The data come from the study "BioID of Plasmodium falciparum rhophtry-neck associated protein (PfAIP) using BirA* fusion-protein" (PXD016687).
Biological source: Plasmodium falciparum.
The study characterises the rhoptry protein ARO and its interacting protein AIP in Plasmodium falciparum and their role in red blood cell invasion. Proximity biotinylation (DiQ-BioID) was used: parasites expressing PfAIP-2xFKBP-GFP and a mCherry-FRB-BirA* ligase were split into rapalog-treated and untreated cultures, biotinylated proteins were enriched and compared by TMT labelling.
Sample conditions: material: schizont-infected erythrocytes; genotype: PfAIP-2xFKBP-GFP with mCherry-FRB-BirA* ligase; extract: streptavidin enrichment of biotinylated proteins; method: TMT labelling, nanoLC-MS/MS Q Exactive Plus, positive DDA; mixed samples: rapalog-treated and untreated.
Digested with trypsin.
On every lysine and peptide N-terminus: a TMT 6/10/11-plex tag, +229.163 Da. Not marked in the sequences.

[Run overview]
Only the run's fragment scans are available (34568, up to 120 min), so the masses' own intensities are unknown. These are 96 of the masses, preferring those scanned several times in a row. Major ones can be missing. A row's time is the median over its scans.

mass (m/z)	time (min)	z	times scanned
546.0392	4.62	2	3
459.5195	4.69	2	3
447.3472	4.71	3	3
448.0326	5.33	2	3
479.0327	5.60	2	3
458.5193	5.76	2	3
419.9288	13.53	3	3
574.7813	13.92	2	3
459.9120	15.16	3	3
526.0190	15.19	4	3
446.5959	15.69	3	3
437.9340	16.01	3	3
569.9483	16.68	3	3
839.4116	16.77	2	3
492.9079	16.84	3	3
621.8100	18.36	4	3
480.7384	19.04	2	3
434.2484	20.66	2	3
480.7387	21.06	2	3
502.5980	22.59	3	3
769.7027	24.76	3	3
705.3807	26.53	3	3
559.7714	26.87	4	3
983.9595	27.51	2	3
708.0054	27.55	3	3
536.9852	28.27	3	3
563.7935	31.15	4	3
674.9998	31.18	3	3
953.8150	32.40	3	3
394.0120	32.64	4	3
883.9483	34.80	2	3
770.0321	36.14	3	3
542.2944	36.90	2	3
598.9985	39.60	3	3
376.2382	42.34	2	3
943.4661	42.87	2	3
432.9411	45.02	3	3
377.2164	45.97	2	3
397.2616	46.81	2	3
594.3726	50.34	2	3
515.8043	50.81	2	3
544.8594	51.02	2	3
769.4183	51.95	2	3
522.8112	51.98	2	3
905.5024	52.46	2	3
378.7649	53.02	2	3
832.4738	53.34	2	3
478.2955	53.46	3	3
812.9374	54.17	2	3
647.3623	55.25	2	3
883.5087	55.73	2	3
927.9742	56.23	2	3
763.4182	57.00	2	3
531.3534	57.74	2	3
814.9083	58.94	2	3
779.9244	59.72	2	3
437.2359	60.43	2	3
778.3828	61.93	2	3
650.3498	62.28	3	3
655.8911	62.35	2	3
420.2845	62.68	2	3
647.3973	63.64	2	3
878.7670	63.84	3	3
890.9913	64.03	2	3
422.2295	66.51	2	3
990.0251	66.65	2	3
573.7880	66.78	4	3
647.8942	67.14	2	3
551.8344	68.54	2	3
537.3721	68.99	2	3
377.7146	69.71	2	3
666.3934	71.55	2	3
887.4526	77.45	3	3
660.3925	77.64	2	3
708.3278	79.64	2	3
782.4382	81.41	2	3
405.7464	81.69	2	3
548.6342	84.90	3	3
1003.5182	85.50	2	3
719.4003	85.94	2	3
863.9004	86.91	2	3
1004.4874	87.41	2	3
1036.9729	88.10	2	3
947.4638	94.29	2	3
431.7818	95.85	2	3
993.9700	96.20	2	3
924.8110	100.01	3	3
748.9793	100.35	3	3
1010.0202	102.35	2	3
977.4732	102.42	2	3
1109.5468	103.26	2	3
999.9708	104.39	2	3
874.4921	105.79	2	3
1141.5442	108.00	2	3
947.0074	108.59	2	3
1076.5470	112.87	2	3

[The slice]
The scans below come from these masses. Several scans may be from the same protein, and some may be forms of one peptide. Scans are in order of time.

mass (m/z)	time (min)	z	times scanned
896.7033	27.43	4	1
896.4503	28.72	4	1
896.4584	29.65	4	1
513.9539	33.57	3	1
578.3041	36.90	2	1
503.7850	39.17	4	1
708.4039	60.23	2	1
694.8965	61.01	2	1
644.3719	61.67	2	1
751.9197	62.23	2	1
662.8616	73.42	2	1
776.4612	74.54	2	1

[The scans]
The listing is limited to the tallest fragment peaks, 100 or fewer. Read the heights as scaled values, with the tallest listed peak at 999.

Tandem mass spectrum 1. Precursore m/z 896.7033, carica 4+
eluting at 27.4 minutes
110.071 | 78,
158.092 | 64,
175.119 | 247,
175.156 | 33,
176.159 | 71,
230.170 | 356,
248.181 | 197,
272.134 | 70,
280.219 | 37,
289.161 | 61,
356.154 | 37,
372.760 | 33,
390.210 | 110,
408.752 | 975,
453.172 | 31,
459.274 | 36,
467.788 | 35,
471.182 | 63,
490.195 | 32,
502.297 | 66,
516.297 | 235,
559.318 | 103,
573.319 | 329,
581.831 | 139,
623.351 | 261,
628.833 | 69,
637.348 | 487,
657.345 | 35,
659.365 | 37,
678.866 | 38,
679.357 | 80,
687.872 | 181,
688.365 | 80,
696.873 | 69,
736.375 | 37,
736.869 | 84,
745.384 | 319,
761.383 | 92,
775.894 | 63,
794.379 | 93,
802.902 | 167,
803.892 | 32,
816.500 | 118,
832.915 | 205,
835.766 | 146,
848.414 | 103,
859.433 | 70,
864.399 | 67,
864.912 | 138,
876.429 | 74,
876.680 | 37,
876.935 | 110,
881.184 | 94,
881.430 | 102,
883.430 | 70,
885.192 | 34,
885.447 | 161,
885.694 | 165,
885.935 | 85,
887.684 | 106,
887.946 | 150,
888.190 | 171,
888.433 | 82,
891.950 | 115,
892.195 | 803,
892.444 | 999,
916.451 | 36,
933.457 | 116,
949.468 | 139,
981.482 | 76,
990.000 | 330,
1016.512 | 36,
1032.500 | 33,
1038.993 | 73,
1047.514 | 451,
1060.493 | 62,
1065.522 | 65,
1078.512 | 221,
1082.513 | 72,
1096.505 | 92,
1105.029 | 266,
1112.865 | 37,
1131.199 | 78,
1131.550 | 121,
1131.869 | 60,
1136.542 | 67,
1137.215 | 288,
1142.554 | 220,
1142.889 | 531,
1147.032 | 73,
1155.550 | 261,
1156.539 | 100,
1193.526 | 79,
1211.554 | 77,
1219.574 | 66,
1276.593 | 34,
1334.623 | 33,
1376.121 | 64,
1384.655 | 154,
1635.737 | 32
Possible identities:
#1 KNDTNNQTN(deam)DLNSNKDETSGSQVTNR picked at isotope +1, high, 90%
Protein: GTP-binding protein, putative (PF3D7_1462300, Q8IKL1)
Peak labels: 892.444 is p-NH3^4 isotope | 408.752 is b3^2 | 892.195 is p-NH3^4 | 637.348 is b7^2 | 1047.514 is y17^2 | 230.170 is intact tag | 990.000 is y16^2 | 573.319 is b6^2 | 745.384 is b9^2 | 1105.029 is y18^2 | 1155.550 is y19^2 | 175.119 is y1 | 516.297 is b5^2 | 1078.512 is y10 | 832.915 is y13^2 | 687.872 is b8^2 | 802.902 is b10^2 | 835.766 is b16^3 | 949.468 is y9 | 816.500 is b3 | 933.457 is y15^2 | 891.950 is p-H2O^4 | 876.935 is y14^2 isotope | 390.210 is y3 | 848.414 is y8 | 794.379 is b10-NH3^2 | 1096.505 is y18-NH3^2 | 761.383 is y7 | 736.869 is b9-NH3^2 | 679.357 is b8-NH3^2 | 1193.526 is y11 | 981.482 is y16-NH3^2 | 876.429 is y14^2 | 1147.032 is y19-NH3^2 | 1038.993 is y17-NH3^2 | 272.134 is y2-NH3 | 859.433 is b11^2 | 628.833 is b7-NH3^2 | 1219.574 is y20^2 | 158.092 is y1-NH3 | 775.894 is y12^2 | 1060.493 is y10-H2O | 289.161 is y2 | 678.866 is b8-H2O^2 | 736.375 is b9-H2O^2 | 916.451 is b12^2 | 459.274 is b4^2 | 1276.593 is y21^2

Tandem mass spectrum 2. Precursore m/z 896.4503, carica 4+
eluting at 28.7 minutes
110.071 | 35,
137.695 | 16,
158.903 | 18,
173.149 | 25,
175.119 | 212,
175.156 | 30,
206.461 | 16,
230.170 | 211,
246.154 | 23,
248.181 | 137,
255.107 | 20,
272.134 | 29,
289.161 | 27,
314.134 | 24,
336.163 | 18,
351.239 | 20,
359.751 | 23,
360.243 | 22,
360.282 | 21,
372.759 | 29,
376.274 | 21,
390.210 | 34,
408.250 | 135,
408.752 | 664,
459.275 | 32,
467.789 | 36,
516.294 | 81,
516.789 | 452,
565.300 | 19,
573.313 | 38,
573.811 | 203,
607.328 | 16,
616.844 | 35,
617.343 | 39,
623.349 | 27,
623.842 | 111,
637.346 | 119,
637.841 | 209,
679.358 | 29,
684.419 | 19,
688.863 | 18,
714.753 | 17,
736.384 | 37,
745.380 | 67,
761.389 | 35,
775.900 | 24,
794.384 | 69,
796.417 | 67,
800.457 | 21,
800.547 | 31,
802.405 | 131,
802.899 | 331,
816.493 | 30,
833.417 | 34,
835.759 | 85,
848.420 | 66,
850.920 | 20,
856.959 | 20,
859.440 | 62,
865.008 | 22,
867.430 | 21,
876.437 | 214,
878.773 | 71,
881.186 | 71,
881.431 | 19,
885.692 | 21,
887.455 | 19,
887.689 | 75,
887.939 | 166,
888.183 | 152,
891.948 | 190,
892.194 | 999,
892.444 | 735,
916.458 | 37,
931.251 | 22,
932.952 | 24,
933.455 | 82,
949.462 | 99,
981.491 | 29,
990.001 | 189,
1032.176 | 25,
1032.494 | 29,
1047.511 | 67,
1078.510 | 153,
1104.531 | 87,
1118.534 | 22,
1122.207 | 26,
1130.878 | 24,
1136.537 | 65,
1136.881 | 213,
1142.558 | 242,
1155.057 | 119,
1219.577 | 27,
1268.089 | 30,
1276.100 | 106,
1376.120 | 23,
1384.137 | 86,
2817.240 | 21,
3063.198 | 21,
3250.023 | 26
Possible identities:
#1 KNDTN(deam)NQTNDLNSNKDETSGSQVTNR, moderate, 75%
#2 KNDTNNQ(deam)TNDLNSNKDETSGSQVTNR, very low, 15%
#3 KNDTNN(deam)QTNDLNSNKDETSGSQVTNR, very low, 5%
Protein: GTP-binding protein, putative (PF3D7_1462300, Q8IKL1)
Peak labels (top candidate): 892.194 is p-NH3^4 | 892.444 is p-NH3^4 isotope | 408.752 is b3^2 | 516.789 is b5^2 | 802.899 is b10^2 | 876.437 is y14^2 | 1136.881 is b25^3 | 175.119 is y1 | 230.170 is intact tag | 637.841 is b7^2 | 573.811 is b6^2 | 891.948 is p-H2O^4 | 990.001 is y16^2 | 1078.510 is y10 | 1155.057 is y19^2 | 1276.100 is y21^2 | 949.462 is y9 | 1104.531 is y18^2 | 1384.137 is y23^2 | 835.759 is b16^3 | 933.455 is y15^2 | 878.773 is b17^3 | 794.384 is b10-NH3^2 | 745.380 is b9^2 | 1047.511 is y17^2 | 848.420 is y8 | 859.440 is b11^2 | 617.343 is y5 | 736.384 is b9-H2O^2 | 916.458 is b12^2 | 761.389 is y7 | 390.210 is y3 | 459.275 is b4^2 | 816.493 is b3 | 679.358 is b8-H2O^2 | 272.134 is y2-NH3 | 981.491 is y16-NH3^2 | 289.161 is y2 | 1032.176 is b22^3 | 775.900 is y12^2 | 867.430 is y14-H2O^2 | 351.239 is b2^2 | 850.920 is b11-NH3^2 | 565.300 is b6-NH3^2

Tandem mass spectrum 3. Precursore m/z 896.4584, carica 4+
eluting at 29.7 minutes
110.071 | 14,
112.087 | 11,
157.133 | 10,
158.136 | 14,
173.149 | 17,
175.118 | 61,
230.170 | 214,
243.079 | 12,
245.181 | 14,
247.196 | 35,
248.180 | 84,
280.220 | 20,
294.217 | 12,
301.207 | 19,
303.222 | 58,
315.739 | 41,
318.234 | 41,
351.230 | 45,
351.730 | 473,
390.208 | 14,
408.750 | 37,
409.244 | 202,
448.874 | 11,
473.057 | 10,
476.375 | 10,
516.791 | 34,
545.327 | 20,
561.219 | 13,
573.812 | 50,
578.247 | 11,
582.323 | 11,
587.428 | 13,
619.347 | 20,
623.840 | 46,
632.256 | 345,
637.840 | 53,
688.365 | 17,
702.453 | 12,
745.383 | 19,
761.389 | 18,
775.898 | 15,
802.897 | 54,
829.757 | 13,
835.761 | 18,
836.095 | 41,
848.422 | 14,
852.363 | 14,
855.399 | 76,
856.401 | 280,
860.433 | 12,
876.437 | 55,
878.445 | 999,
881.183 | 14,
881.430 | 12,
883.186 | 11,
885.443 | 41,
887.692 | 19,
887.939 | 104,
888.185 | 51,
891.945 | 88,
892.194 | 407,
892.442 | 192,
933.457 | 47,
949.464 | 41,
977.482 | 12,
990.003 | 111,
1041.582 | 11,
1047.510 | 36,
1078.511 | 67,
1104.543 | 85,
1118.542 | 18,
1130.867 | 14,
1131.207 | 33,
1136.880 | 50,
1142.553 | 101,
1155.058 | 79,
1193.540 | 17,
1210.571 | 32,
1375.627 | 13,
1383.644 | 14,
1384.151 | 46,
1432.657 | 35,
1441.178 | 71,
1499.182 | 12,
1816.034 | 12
Possible identities:
#1 KN(deam)DTNNQTNDLNSNKDETSGSQVTNR, very high, 99%
Protein: GTP-binding protein, putative (PF3D7_1462300, Q8IKL1)
Peak labels: 351.730 is b2^2 | 892.194 is p-NH3^4 | 230.170 is intact tag | 409.244 is b3^2 | 892.442 is p-NH3^4 isotope | 990.003 is y16^2 | 891.945 is p-H2O^4 | 1104.543 is y18^2 | 1155.058 is y19^2 | 1441.178 is y24^2 | 1078.511 is y10 | 175.118 is y1 | 876.437 is y14^2 | 802.897 is b10^2 | 637.840 is b7^2 | 573.812 is b6^2 | 1136.880 is b25^3 | 933.457 is y15^2 | 949.464 is y9 | 836.095 is b16^3 isotope | 1047.510 is y17^2 | 1432.657 is y24-NH3^2 | 516.791 is b5^2 | 1210.571 is y20-NH3^2 | 745.383 is b9^2 | 835.761 is b16^3 | 761.389 is y7 | 1193.540 is y11 | 688.365 is b8^2 | 775.898 is y12^2 | 848.422 is y8 | 1383.644 is y23^2 | 390.208 is y3 | 587.428 is b1 | 702.453 is b2 | 294.217 is b1^2 | 112.087 is imm R-NH3

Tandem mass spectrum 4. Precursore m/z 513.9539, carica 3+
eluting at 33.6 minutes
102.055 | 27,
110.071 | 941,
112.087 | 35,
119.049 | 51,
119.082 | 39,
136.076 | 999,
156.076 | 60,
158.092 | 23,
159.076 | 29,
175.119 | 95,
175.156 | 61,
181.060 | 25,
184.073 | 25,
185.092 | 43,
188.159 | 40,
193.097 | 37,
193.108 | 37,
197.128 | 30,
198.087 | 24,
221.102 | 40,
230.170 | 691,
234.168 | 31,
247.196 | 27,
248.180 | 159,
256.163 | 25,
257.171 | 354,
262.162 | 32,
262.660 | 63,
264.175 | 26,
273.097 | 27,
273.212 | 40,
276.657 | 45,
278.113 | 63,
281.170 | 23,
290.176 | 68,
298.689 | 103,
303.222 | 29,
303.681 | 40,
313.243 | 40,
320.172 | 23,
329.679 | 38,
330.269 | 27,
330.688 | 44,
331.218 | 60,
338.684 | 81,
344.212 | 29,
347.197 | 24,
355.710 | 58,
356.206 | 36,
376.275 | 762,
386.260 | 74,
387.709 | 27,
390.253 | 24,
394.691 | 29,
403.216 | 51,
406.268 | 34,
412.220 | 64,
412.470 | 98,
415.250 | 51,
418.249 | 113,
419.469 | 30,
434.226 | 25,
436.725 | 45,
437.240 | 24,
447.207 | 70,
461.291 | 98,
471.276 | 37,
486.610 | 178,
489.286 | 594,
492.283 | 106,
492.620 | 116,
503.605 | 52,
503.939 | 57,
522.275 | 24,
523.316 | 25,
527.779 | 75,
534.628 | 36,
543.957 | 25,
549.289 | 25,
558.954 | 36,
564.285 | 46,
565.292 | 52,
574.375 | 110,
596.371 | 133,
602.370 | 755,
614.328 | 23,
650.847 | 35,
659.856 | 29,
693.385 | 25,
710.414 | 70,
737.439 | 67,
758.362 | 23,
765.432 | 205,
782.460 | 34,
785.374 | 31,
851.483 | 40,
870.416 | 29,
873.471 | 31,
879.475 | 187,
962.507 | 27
Possible identities:
#1 TSALYNM(ox)HK picked at isotope +1, very high, 99%
Protein: GTP-binding protein, putative (PF3D7_1462300, Q8IKL1)
Peak labels: 136.076 is imm Y | 110.071 is imm H | 376.275 is y1 | 602.370 is b4 | 230.170 is intact tag | 489.286 is b3 | 257.171 is y2^2 | 765.432 is b5 | 879.475 is b6 | 596.371 is y3-CH4SO | 492.620 is p-CH4SO^3 isotope | 418.249 is b2 | 574.375 is a4 | 492.283 is p-CH4SO^3 | 298.689 is y3-CH4SO^2 | 461.291 is a3 | 710.414 is y4-CH4SO | 737.439 is a5 | 278.113 is internal YN | 331.218 is b1 | 355.710 is y4-CH4SO^2 | 330.688 is y3^2 | 851.483 is a6 | 471.276 is b3-H2O | 873.471 is y5-CH4SO | 159.076 is internal SA | 303.222 is a1 | 387.709 is y4^2 | 962.507 is b7-CH4SO | 390.253 is a2

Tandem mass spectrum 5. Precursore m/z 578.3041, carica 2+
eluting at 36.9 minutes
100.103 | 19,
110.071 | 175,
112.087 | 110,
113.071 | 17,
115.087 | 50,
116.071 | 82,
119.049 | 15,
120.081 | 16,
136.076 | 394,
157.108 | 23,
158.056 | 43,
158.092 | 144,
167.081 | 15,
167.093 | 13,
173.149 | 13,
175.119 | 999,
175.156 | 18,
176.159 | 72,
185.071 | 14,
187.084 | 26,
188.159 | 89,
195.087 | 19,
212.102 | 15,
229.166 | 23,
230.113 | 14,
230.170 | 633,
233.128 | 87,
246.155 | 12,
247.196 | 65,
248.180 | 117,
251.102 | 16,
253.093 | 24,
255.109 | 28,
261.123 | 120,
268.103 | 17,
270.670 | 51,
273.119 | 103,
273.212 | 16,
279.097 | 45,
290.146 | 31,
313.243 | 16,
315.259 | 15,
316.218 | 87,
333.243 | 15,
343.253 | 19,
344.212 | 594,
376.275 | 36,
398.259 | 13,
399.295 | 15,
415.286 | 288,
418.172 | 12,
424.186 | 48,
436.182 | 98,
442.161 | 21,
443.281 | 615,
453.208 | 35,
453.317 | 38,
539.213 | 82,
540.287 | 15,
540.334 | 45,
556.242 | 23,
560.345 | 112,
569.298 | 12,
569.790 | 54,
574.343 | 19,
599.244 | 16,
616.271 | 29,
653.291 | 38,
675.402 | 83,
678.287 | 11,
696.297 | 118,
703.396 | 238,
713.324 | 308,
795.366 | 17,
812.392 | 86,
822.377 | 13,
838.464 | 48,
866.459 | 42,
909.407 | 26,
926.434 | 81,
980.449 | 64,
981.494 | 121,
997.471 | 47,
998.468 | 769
Possible identities:
#1 NVPYYDR, very high, 99%
Protein: Ubiquitin-protein ligase, putative (PF3D7_1448400, Q8IKY9)
Peak labels: 175.119 is y1 | 230.170 is intact tag | 443.281 is b2 | 344.212 is b1 | 136.076 is imm Y | 713.324 is y5 | 415.286 is a2 | 703.396 is b4 | 158.092 is y1-NH3 | 981.494 is b6 | 261.123 is internal PY | 696.297 is y5-NH3 | 112.087 is imm R-NH3 | 273.119 is y2-NH3 | 436.182 is y3-NH3 | 233.128 is internal PY-CO | 316.218 is a1 | 812.392 is y6 | 675.402 is a4 | 539.213 is internal PYYD | 569.790 is p-NH3^2 | 838.464 is a5 | 424.186 is internal PYY | 540.334 is b3 | 279.097 is internal YD | 866.459 is b5 | 453.208 is y3 | 290.146 is y2 | 616.271 is y4 | 157.108 is y1-H2O | 442.161 is internal YYD | 795.366 is y6-NH3 | 599.244 is y4-NH3 | 251.102 is internal YD-CO | 569.298 is p-H2O^2

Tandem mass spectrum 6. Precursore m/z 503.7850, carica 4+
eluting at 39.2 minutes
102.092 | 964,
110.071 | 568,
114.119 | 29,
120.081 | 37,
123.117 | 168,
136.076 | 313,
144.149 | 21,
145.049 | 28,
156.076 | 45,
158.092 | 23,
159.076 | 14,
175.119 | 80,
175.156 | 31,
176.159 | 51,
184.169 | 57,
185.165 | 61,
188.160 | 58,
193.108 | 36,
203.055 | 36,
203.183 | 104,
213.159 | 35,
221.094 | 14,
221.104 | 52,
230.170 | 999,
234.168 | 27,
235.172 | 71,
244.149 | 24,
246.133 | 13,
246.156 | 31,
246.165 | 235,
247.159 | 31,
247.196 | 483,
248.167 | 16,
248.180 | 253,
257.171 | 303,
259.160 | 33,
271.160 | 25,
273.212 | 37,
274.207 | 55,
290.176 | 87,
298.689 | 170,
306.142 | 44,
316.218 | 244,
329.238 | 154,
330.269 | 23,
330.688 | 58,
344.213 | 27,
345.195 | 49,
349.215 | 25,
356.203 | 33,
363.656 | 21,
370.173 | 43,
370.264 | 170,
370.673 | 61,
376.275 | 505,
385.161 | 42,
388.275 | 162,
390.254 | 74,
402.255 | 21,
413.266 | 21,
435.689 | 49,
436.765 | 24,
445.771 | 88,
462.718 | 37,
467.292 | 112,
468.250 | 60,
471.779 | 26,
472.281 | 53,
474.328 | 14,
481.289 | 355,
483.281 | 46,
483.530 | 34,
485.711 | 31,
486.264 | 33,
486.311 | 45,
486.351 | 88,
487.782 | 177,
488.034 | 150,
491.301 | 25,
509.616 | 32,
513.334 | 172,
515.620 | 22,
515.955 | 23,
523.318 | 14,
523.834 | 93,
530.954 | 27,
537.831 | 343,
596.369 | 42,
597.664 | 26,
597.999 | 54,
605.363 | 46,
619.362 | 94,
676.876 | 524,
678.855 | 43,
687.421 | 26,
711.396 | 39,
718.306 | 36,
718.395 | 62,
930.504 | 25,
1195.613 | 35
Possible identities:
#1 DKTSALYN(deam)M(ox)HK, high, 85%
Protein: GTP-binding protein, putative (PF3D7_1462300, Q8IKL1)
Peak labels: 230.170 is intact tag | 110.071 is imm H | 676.876 is b8^2 | 376.275 is y1 | 481.289 is b5^2 | 537.831 is b6^2 | 136.076 is imm Y | 257.171 is y2^2 | 487.782 is p-CH4SO^4 | 513.334 is y2 | 298.689 is y3-CH4SO^2 | 488.034 is p-CH4SO^4 isotope | 619.362 is b7^2 | 445.771 is b4^2 | 330.688 is y3^2 | 472.281 is b5-H2O^2 | 345.195 is b1 | 596.369 is y3-CH4SO | 711.396 is y4-CH4SO | 436.765 is b4-H2O^2 | 402.255 is b3^2

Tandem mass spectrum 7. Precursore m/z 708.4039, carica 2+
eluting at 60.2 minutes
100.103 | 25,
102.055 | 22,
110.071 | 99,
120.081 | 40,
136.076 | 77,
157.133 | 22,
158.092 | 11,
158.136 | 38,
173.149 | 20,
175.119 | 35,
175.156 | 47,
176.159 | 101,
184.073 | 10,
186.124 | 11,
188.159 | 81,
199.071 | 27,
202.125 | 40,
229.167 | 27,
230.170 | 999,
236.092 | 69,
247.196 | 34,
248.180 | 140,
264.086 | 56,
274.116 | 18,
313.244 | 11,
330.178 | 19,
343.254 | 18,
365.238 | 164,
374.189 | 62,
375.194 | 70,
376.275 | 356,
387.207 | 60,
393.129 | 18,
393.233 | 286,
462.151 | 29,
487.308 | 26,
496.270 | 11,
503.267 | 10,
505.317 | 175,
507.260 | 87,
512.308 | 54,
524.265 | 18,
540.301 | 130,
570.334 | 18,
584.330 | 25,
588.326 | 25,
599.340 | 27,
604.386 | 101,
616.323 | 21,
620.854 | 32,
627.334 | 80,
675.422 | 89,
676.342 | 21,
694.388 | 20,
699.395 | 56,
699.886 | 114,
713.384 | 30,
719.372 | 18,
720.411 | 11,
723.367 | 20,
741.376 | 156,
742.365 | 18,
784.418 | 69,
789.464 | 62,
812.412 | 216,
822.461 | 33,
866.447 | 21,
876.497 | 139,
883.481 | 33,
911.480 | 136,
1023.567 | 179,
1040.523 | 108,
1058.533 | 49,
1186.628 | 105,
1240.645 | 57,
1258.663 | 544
Possible identities:
#1 YFSNAVEK, very high, 99%
Protein: GTP-binding protein, putative (PF3D7_1462300, Q8IKL1)
Peak labels: 230.170 is intact tag | 376.275 is y1 | 393.233 is b1 | 812.412 is b5 | 1023.567 is y7 | 505.317 is y2 | 365.238 is a1 | 741.376 is b4 | 876.497 is y6 | 911.480 is b6 | 540.301 is b2 | 699.886 is p-NH3^2 | 1040.523 is b7 | 604.386 is y3 | 675.422 is y4 | 627.334 is b3 | 136.076 is imm Y | 784.418 is a5 | 789.464 is y5 | 699.395 is p-H2O^2 | 512.308 is a2 | 120.081 is imm F | 883.481 is a6 | 713.384 is a4 | 599.340 is a3 | 487.308 is y2-H2O | 102.055 is imm E | 723.367 is b4-H2O

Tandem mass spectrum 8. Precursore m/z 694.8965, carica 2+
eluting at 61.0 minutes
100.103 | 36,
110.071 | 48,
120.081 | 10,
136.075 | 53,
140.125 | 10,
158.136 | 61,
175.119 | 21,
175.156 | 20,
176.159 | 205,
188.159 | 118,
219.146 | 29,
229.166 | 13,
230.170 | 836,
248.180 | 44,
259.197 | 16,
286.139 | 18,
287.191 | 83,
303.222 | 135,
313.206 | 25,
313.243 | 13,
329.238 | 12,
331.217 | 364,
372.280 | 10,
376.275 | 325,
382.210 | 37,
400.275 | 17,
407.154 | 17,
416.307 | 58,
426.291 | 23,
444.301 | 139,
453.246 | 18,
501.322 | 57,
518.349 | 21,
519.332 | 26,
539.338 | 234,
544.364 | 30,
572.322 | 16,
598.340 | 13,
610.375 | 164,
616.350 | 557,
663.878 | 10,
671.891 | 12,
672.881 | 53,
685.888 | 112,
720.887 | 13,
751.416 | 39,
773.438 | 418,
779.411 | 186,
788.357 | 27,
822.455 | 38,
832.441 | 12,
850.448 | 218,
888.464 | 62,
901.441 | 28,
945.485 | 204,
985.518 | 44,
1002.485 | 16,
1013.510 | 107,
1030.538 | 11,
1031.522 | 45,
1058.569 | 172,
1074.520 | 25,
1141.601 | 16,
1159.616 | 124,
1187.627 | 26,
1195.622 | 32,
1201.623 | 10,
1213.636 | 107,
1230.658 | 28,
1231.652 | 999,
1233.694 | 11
Possible identities:
#1 TLGDYAYK, very high, 99%
Protein: Ubiquitin-protein ligase, putative (PF3D7_1448400, Q8IKY9)
Peak labels: 230.170 is intact tag | 616.350 is b4 | 773.438 is y4 | 331.217 is b1 | 376.275 is y1 | 539.338 is y2 | 850.448 is b6 | 945.485 is y6 | 779.411 is b5 | 1058.569 is y7 | 610.375 is y3 | 444.301 is b2 | 303.222 is a1 | 685.888 is p-H2O^2 | 1013.510 is b7 | 888.464 is y5 | 416.307 is a2 | 501.322 is b3 | 136.075 is imm Y | 985.518 is a7 | 751.416 is a5 | 822.455 is a6 | 426.291 is b2-H2O | 286.139 is internal LGD | 407.154 is internal GDYA | 598.340 is b4-H2O | 832.441 is b6-H2O

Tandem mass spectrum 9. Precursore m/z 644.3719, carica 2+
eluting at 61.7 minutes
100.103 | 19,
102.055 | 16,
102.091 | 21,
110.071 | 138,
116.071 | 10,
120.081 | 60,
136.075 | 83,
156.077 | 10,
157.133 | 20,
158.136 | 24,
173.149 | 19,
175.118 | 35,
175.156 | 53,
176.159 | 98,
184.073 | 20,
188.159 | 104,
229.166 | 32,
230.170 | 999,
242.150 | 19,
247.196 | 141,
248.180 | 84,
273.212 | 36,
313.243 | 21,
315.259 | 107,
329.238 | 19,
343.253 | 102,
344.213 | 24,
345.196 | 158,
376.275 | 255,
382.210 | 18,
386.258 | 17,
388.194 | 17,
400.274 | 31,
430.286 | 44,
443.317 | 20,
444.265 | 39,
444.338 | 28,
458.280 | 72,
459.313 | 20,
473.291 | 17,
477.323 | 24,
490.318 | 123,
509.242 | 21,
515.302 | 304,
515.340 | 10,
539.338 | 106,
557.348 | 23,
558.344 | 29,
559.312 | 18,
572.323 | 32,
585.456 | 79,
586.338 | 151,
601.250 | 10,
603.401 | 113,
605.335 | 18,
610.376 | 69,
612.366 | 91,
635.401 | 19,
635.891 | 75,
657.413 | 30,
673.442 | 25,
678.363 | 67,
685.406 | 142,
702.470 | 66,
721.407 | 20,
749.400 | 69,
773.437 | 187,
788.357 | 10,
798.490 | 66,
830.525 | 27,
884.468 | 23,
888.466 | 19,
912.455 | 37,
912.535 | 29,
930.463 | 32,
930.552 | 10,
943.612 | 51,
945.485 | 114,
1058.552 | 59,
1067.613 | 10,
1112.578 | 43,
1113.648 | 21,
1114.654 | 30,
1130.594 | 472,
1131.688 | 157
Against scan 8, this peptide measures about 101.05 Da lighter. The peaks in common include scan 8's y1, y2, y3, y4, y5 and y6. Moved by the same mass: that scan's b2 to 343.253 (b1 here), b3 to 400.274 (b2 here), b4 to 515.302 (b3 here), b5 to 678.363 (b4 here), b6 to 749.400 (b5 here).
Possible identities:
#1 LGDYAYK, very high, 99%
Protein: Ubiquitin-protein ligase, putative (PF3D7_1448400, Q8IKY9)
Peak labels: 230.170 is intact tag | 515.302 is b3 | 376.275 is y1 | 773.437 is y4 | 945.485 is y6 | 315.259 is a1 | 539.338 is y2 | 343.253 is b1 | 136.075 is imm Y | 749.400 is b5 | 610.376 is y3 | 678.363 is b4 | 400.274 is b2 | 721.407 is a5 | 888.466 is y5

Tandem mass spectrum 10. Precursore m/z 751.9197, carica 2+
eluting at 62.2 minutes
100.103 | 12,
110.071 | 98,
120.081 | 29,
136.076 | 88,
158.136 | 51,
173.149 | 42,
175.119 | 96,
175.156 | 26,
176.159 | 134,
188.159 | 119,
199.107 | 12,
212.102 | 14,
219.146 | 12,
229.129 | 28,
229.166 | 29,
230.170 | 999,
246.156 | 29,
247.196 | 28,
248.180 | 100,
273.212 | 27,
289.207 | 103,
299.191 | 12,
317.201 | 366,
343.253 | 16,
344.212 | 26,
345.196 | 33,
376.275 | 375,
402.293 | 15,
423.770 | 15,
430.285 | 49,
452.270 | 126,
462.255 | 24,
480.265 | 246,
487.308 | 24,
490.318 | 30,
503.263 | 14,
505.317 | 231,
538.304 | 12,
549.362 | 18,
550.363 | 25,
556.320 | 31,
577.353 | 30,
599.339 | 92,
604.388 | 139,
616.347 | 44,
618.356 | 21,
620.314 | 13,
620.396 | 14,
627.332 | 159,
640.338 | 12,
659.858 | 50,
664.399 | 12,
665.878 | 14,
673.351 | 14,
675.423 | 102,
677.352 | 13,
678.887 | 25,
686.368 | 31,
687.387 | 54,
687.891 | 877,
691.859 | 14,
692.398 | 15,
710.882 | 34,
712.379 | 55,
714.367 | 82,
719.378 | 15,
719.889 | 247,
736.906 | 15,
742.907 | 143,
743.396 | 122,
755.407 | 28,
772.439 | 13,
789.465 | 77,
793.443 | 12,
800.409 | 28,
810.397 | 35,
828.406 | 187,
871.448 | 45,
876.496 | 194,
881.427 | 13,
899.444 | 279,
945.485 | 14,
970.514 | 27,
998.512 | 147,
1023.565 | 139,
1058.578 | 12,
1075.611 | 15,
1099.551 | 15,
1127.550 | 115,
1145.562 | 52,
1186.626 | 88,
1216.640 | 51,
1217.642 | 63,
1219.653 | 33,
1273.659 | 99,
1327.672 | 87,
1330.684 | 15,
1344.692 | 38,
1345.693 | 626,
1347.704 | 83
Against scan 7, this peptide measures about 87.03 Da heavier. Shared peaks include that scan's y1, y2, y3, y4, y5, y6 and y7. Moved by the same mass: that scan's b1 to 480.265 (b2 here), b2 to 627.332 (b3 here), b3 to 714.367 (b4 here), b4 to 828.406 (b5 here), b5 to 899.444 (b6 here).
Possible identities:
#1 SYFSNAVEK, very high, 99%
Protein: GTP-binding protein, putative (PF3D7_1462300, Q8IKL1)
Peak labels: 230.170 is intact tag | 376.275 is y1 | 317.201 is b1 | 899.444 is b6 | 480.265 is b2 | 505.317 is y2 | 876.496 is y6 | 828.406 is b5 | 627.332 is b3 | 998.512 is b7 | 742.907 is p-H2O^2 | 604.388 is y3 | 1023.565 is y7 | 452.270 is a2 | 743.396 is p-NH3^2 | 1127.550 is b8 | 289.207 is a1 | 675.423 is y4 | 599.339 is a3 | 136.076 is imm Y | 1186.626 is y8 | 714.367 is b4 | 789.465 is y5 | 871.448 is a6 | 810.397 is b5-H2O | 686.368 is a4 | 120.081 is imm F | 800.409 is a5 | 970.514 is a7 | 462.255 is b2-H2O | 487.308 is y2-H2O | 881.427 is b6-H2O | 772.439 is y5-NH3

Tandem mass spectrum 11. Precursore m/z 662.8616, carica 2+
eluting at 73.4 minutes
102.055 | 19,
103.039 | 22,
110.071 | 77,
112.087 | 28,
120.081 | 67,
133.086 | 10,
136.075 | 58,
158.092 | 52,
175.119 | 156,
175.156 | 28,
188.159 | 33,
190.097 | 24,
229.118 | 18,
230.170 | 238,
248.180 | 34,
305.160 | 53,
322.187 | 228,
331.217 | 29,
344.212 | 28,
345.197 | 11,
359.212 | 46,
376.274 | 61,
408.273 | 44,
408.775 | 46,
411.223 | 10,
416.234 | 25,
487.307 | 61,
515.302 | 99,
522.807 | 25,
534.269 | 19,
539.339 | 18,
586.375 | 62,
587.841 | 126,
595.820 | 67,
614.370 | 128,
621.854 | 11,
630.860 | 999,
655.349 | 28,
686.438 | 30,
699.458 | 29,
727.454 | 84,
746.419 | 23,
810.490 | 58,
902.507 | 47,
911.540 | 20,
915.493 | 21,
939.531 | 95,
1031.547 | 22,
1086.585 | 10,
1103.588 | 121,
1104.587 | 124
Possible identities:
#1 EGVVLM(ox)EFR, very high, 99%
Protein: Adenosine deaminase (ADA, Q8IJA9)
Peak labels: 630.860 is p-CH4SO^2 | 230.170 is intact tag | 322.187 is y2 | 175.119 is y1 | 614.370 is b4 | 515.302 is b3 | 939.531 is b7-CH4SO | 727.454 is b5 | 120.081 is imm F | 586.375 is a4 | 487.307 is a3 | 810.490 is b6-CH4SO | 305.160 is y2-NH3 | 158.092 is y1-NH3 | 902.507 is y8-CH4SO | 359.212 is b1 | 699.458 is a5 | 331.217 is a1 | 112.087 is imm R-NH3 | 416.234 is b2 | 746.419 is y6-CH4SO | 102.055 is imm E | 534.269 is y4-CH4SO

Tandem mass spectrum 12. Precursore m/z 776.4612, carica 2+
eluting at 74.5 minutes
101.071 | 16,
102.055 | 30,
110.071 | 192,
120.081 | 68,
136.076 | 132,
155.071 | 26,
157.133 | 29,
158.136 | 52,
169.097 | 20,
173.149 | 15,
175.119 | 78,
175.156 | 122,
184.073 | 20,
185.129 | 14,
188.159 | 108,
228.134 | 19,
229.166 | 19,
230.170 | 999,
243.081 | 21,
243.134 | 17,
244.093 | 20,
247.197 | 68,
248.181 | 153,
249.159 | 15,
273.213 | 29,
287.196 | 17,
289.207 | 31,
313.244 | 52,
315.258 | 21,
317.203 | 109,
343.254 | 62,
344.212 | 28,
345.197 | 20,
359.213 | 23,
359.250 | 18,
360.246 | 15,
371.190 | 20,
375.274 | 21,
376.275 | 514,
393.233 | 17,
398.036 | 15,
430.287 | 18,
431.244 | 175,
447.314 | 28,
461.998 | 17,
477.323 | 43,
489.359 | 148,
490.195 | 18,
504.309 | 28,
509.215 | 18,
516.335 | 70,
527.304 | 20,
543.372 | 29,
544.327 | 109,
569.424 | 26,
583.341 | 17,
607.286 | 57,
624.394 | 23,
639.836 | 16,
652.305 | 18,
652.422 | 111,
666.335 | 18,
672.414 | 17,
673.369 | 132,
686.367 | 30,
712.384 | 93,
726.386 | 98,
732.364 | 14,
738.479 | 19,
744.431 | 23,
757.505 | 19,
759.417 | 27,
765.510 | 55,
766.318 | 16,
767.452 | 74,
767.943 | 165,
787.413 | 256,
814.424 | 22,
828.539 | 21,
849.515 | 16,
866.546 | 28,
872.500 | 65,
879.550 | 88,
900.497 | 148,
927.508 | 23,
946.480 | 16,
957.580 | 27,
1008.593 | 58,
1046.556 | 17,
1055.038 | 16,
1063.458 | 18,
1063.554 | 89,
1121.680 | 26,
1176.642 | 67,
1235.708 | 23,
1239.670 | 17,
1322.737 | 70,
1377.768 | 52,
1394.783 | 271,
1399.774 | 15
Possible identities:
#1 SNIENIYIK, very high, 99%
Protein: GTP-binding protein, putative (PF3D7_1462300, Q8IKL1)
Peak labels: 230.170 is intact tag | 376.275 is y1 | 787.413 is b5 | 431.244 is b2 | 767.943 is p-NH3^2 | 900.497 is b6 | 489.359 is y2 | 136.076 is imm Y | 673.369 is b4 | 652.422 is y3 | 317.203 is b1 | 544.327 is b3 | 1063.554 is b7 | 879.550 is y5 | 767.452 is p-H2O^2 | 516.335 is a3 | 1176.642 is b8 | 872.500 is a6 | 1008.593 is y6 | 765.510 is y4 | 289.207 is a1 | 102.055 is imm E | 759.417 is a5 | 1121.680 is y7 | 1235.708 is y8 | 244.093 is internal EN | 527.304 is b3-NH3 | 228.134 is internal NI | 359.250 is y1-NH3 | 243.134 is internal IE

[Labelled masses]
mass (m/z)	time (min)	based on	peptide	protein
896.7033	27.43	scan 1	KNDTNNQTN(deam)DLNSNKDETSGSQVTNR picked at isotope +1	GTP-binding protein, putative (Q8IKL1)
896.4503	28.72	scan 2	KNDTN(deam)NQTNDLNSNKDETSGSQVTNR (site uncertain)	GTP-binding protein, putative (Q8IKL1)
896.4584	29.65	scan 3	KN(deam)DTNNQTNDLNSNKDETSGSQVTNR	GTP-binding protein, putative (Q8IKL1)
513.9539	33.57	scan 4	TSALYNM(ox)HK picked at isotope +1	GTP-binding protein, putative (Q8IKL1)
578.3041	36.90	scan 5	NVPYYDR	Ubiquitin-protein ligase, putative (Q8IKY9)
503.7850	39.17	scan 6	DKTSALYN(deam)M(ox)HK	GTP-binding protein, putative (Q8IKL1)
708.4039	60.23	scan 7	YFSNAVEK	GTP-binding protein, putative (Q8IKL1)
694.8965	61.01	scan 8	TLGDYAYK	Ubiquitin-protein ligase, putative (Q8IKY9)
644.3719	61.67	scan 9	LGDYAYK	Ubiquitin-protein ligase, putative (Q8IKY9)
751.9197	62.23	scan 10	SYFSNAVEK	GTP-binding protein, putative (Q8IKL1)
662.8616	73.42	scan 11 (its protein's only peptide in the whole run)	EGVVLM(ox)EFR	ADA (rests on one peptide)
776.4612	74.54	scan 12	SNIENIYIK	GTP-binding protein, putative (Q8IKL1)

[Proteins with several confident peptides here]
- Scans 1, 2, 3, 4, 6, 7, 10 and 12: 6 peptides of GTP-binding protein, putative (PF3D7_1462300, Q8IKL1). These scans cover residues 563-588, 878-886, 969-979 and 1093-1101 of its 1357 residues.
- Scans 5, 8 and 9: 3 peptides of Ubiquitin-protein ligase, putative (PF3D7_1448400, Q8IKY9). These scans cover residues 322-328 and 615-622 of its 851 residues.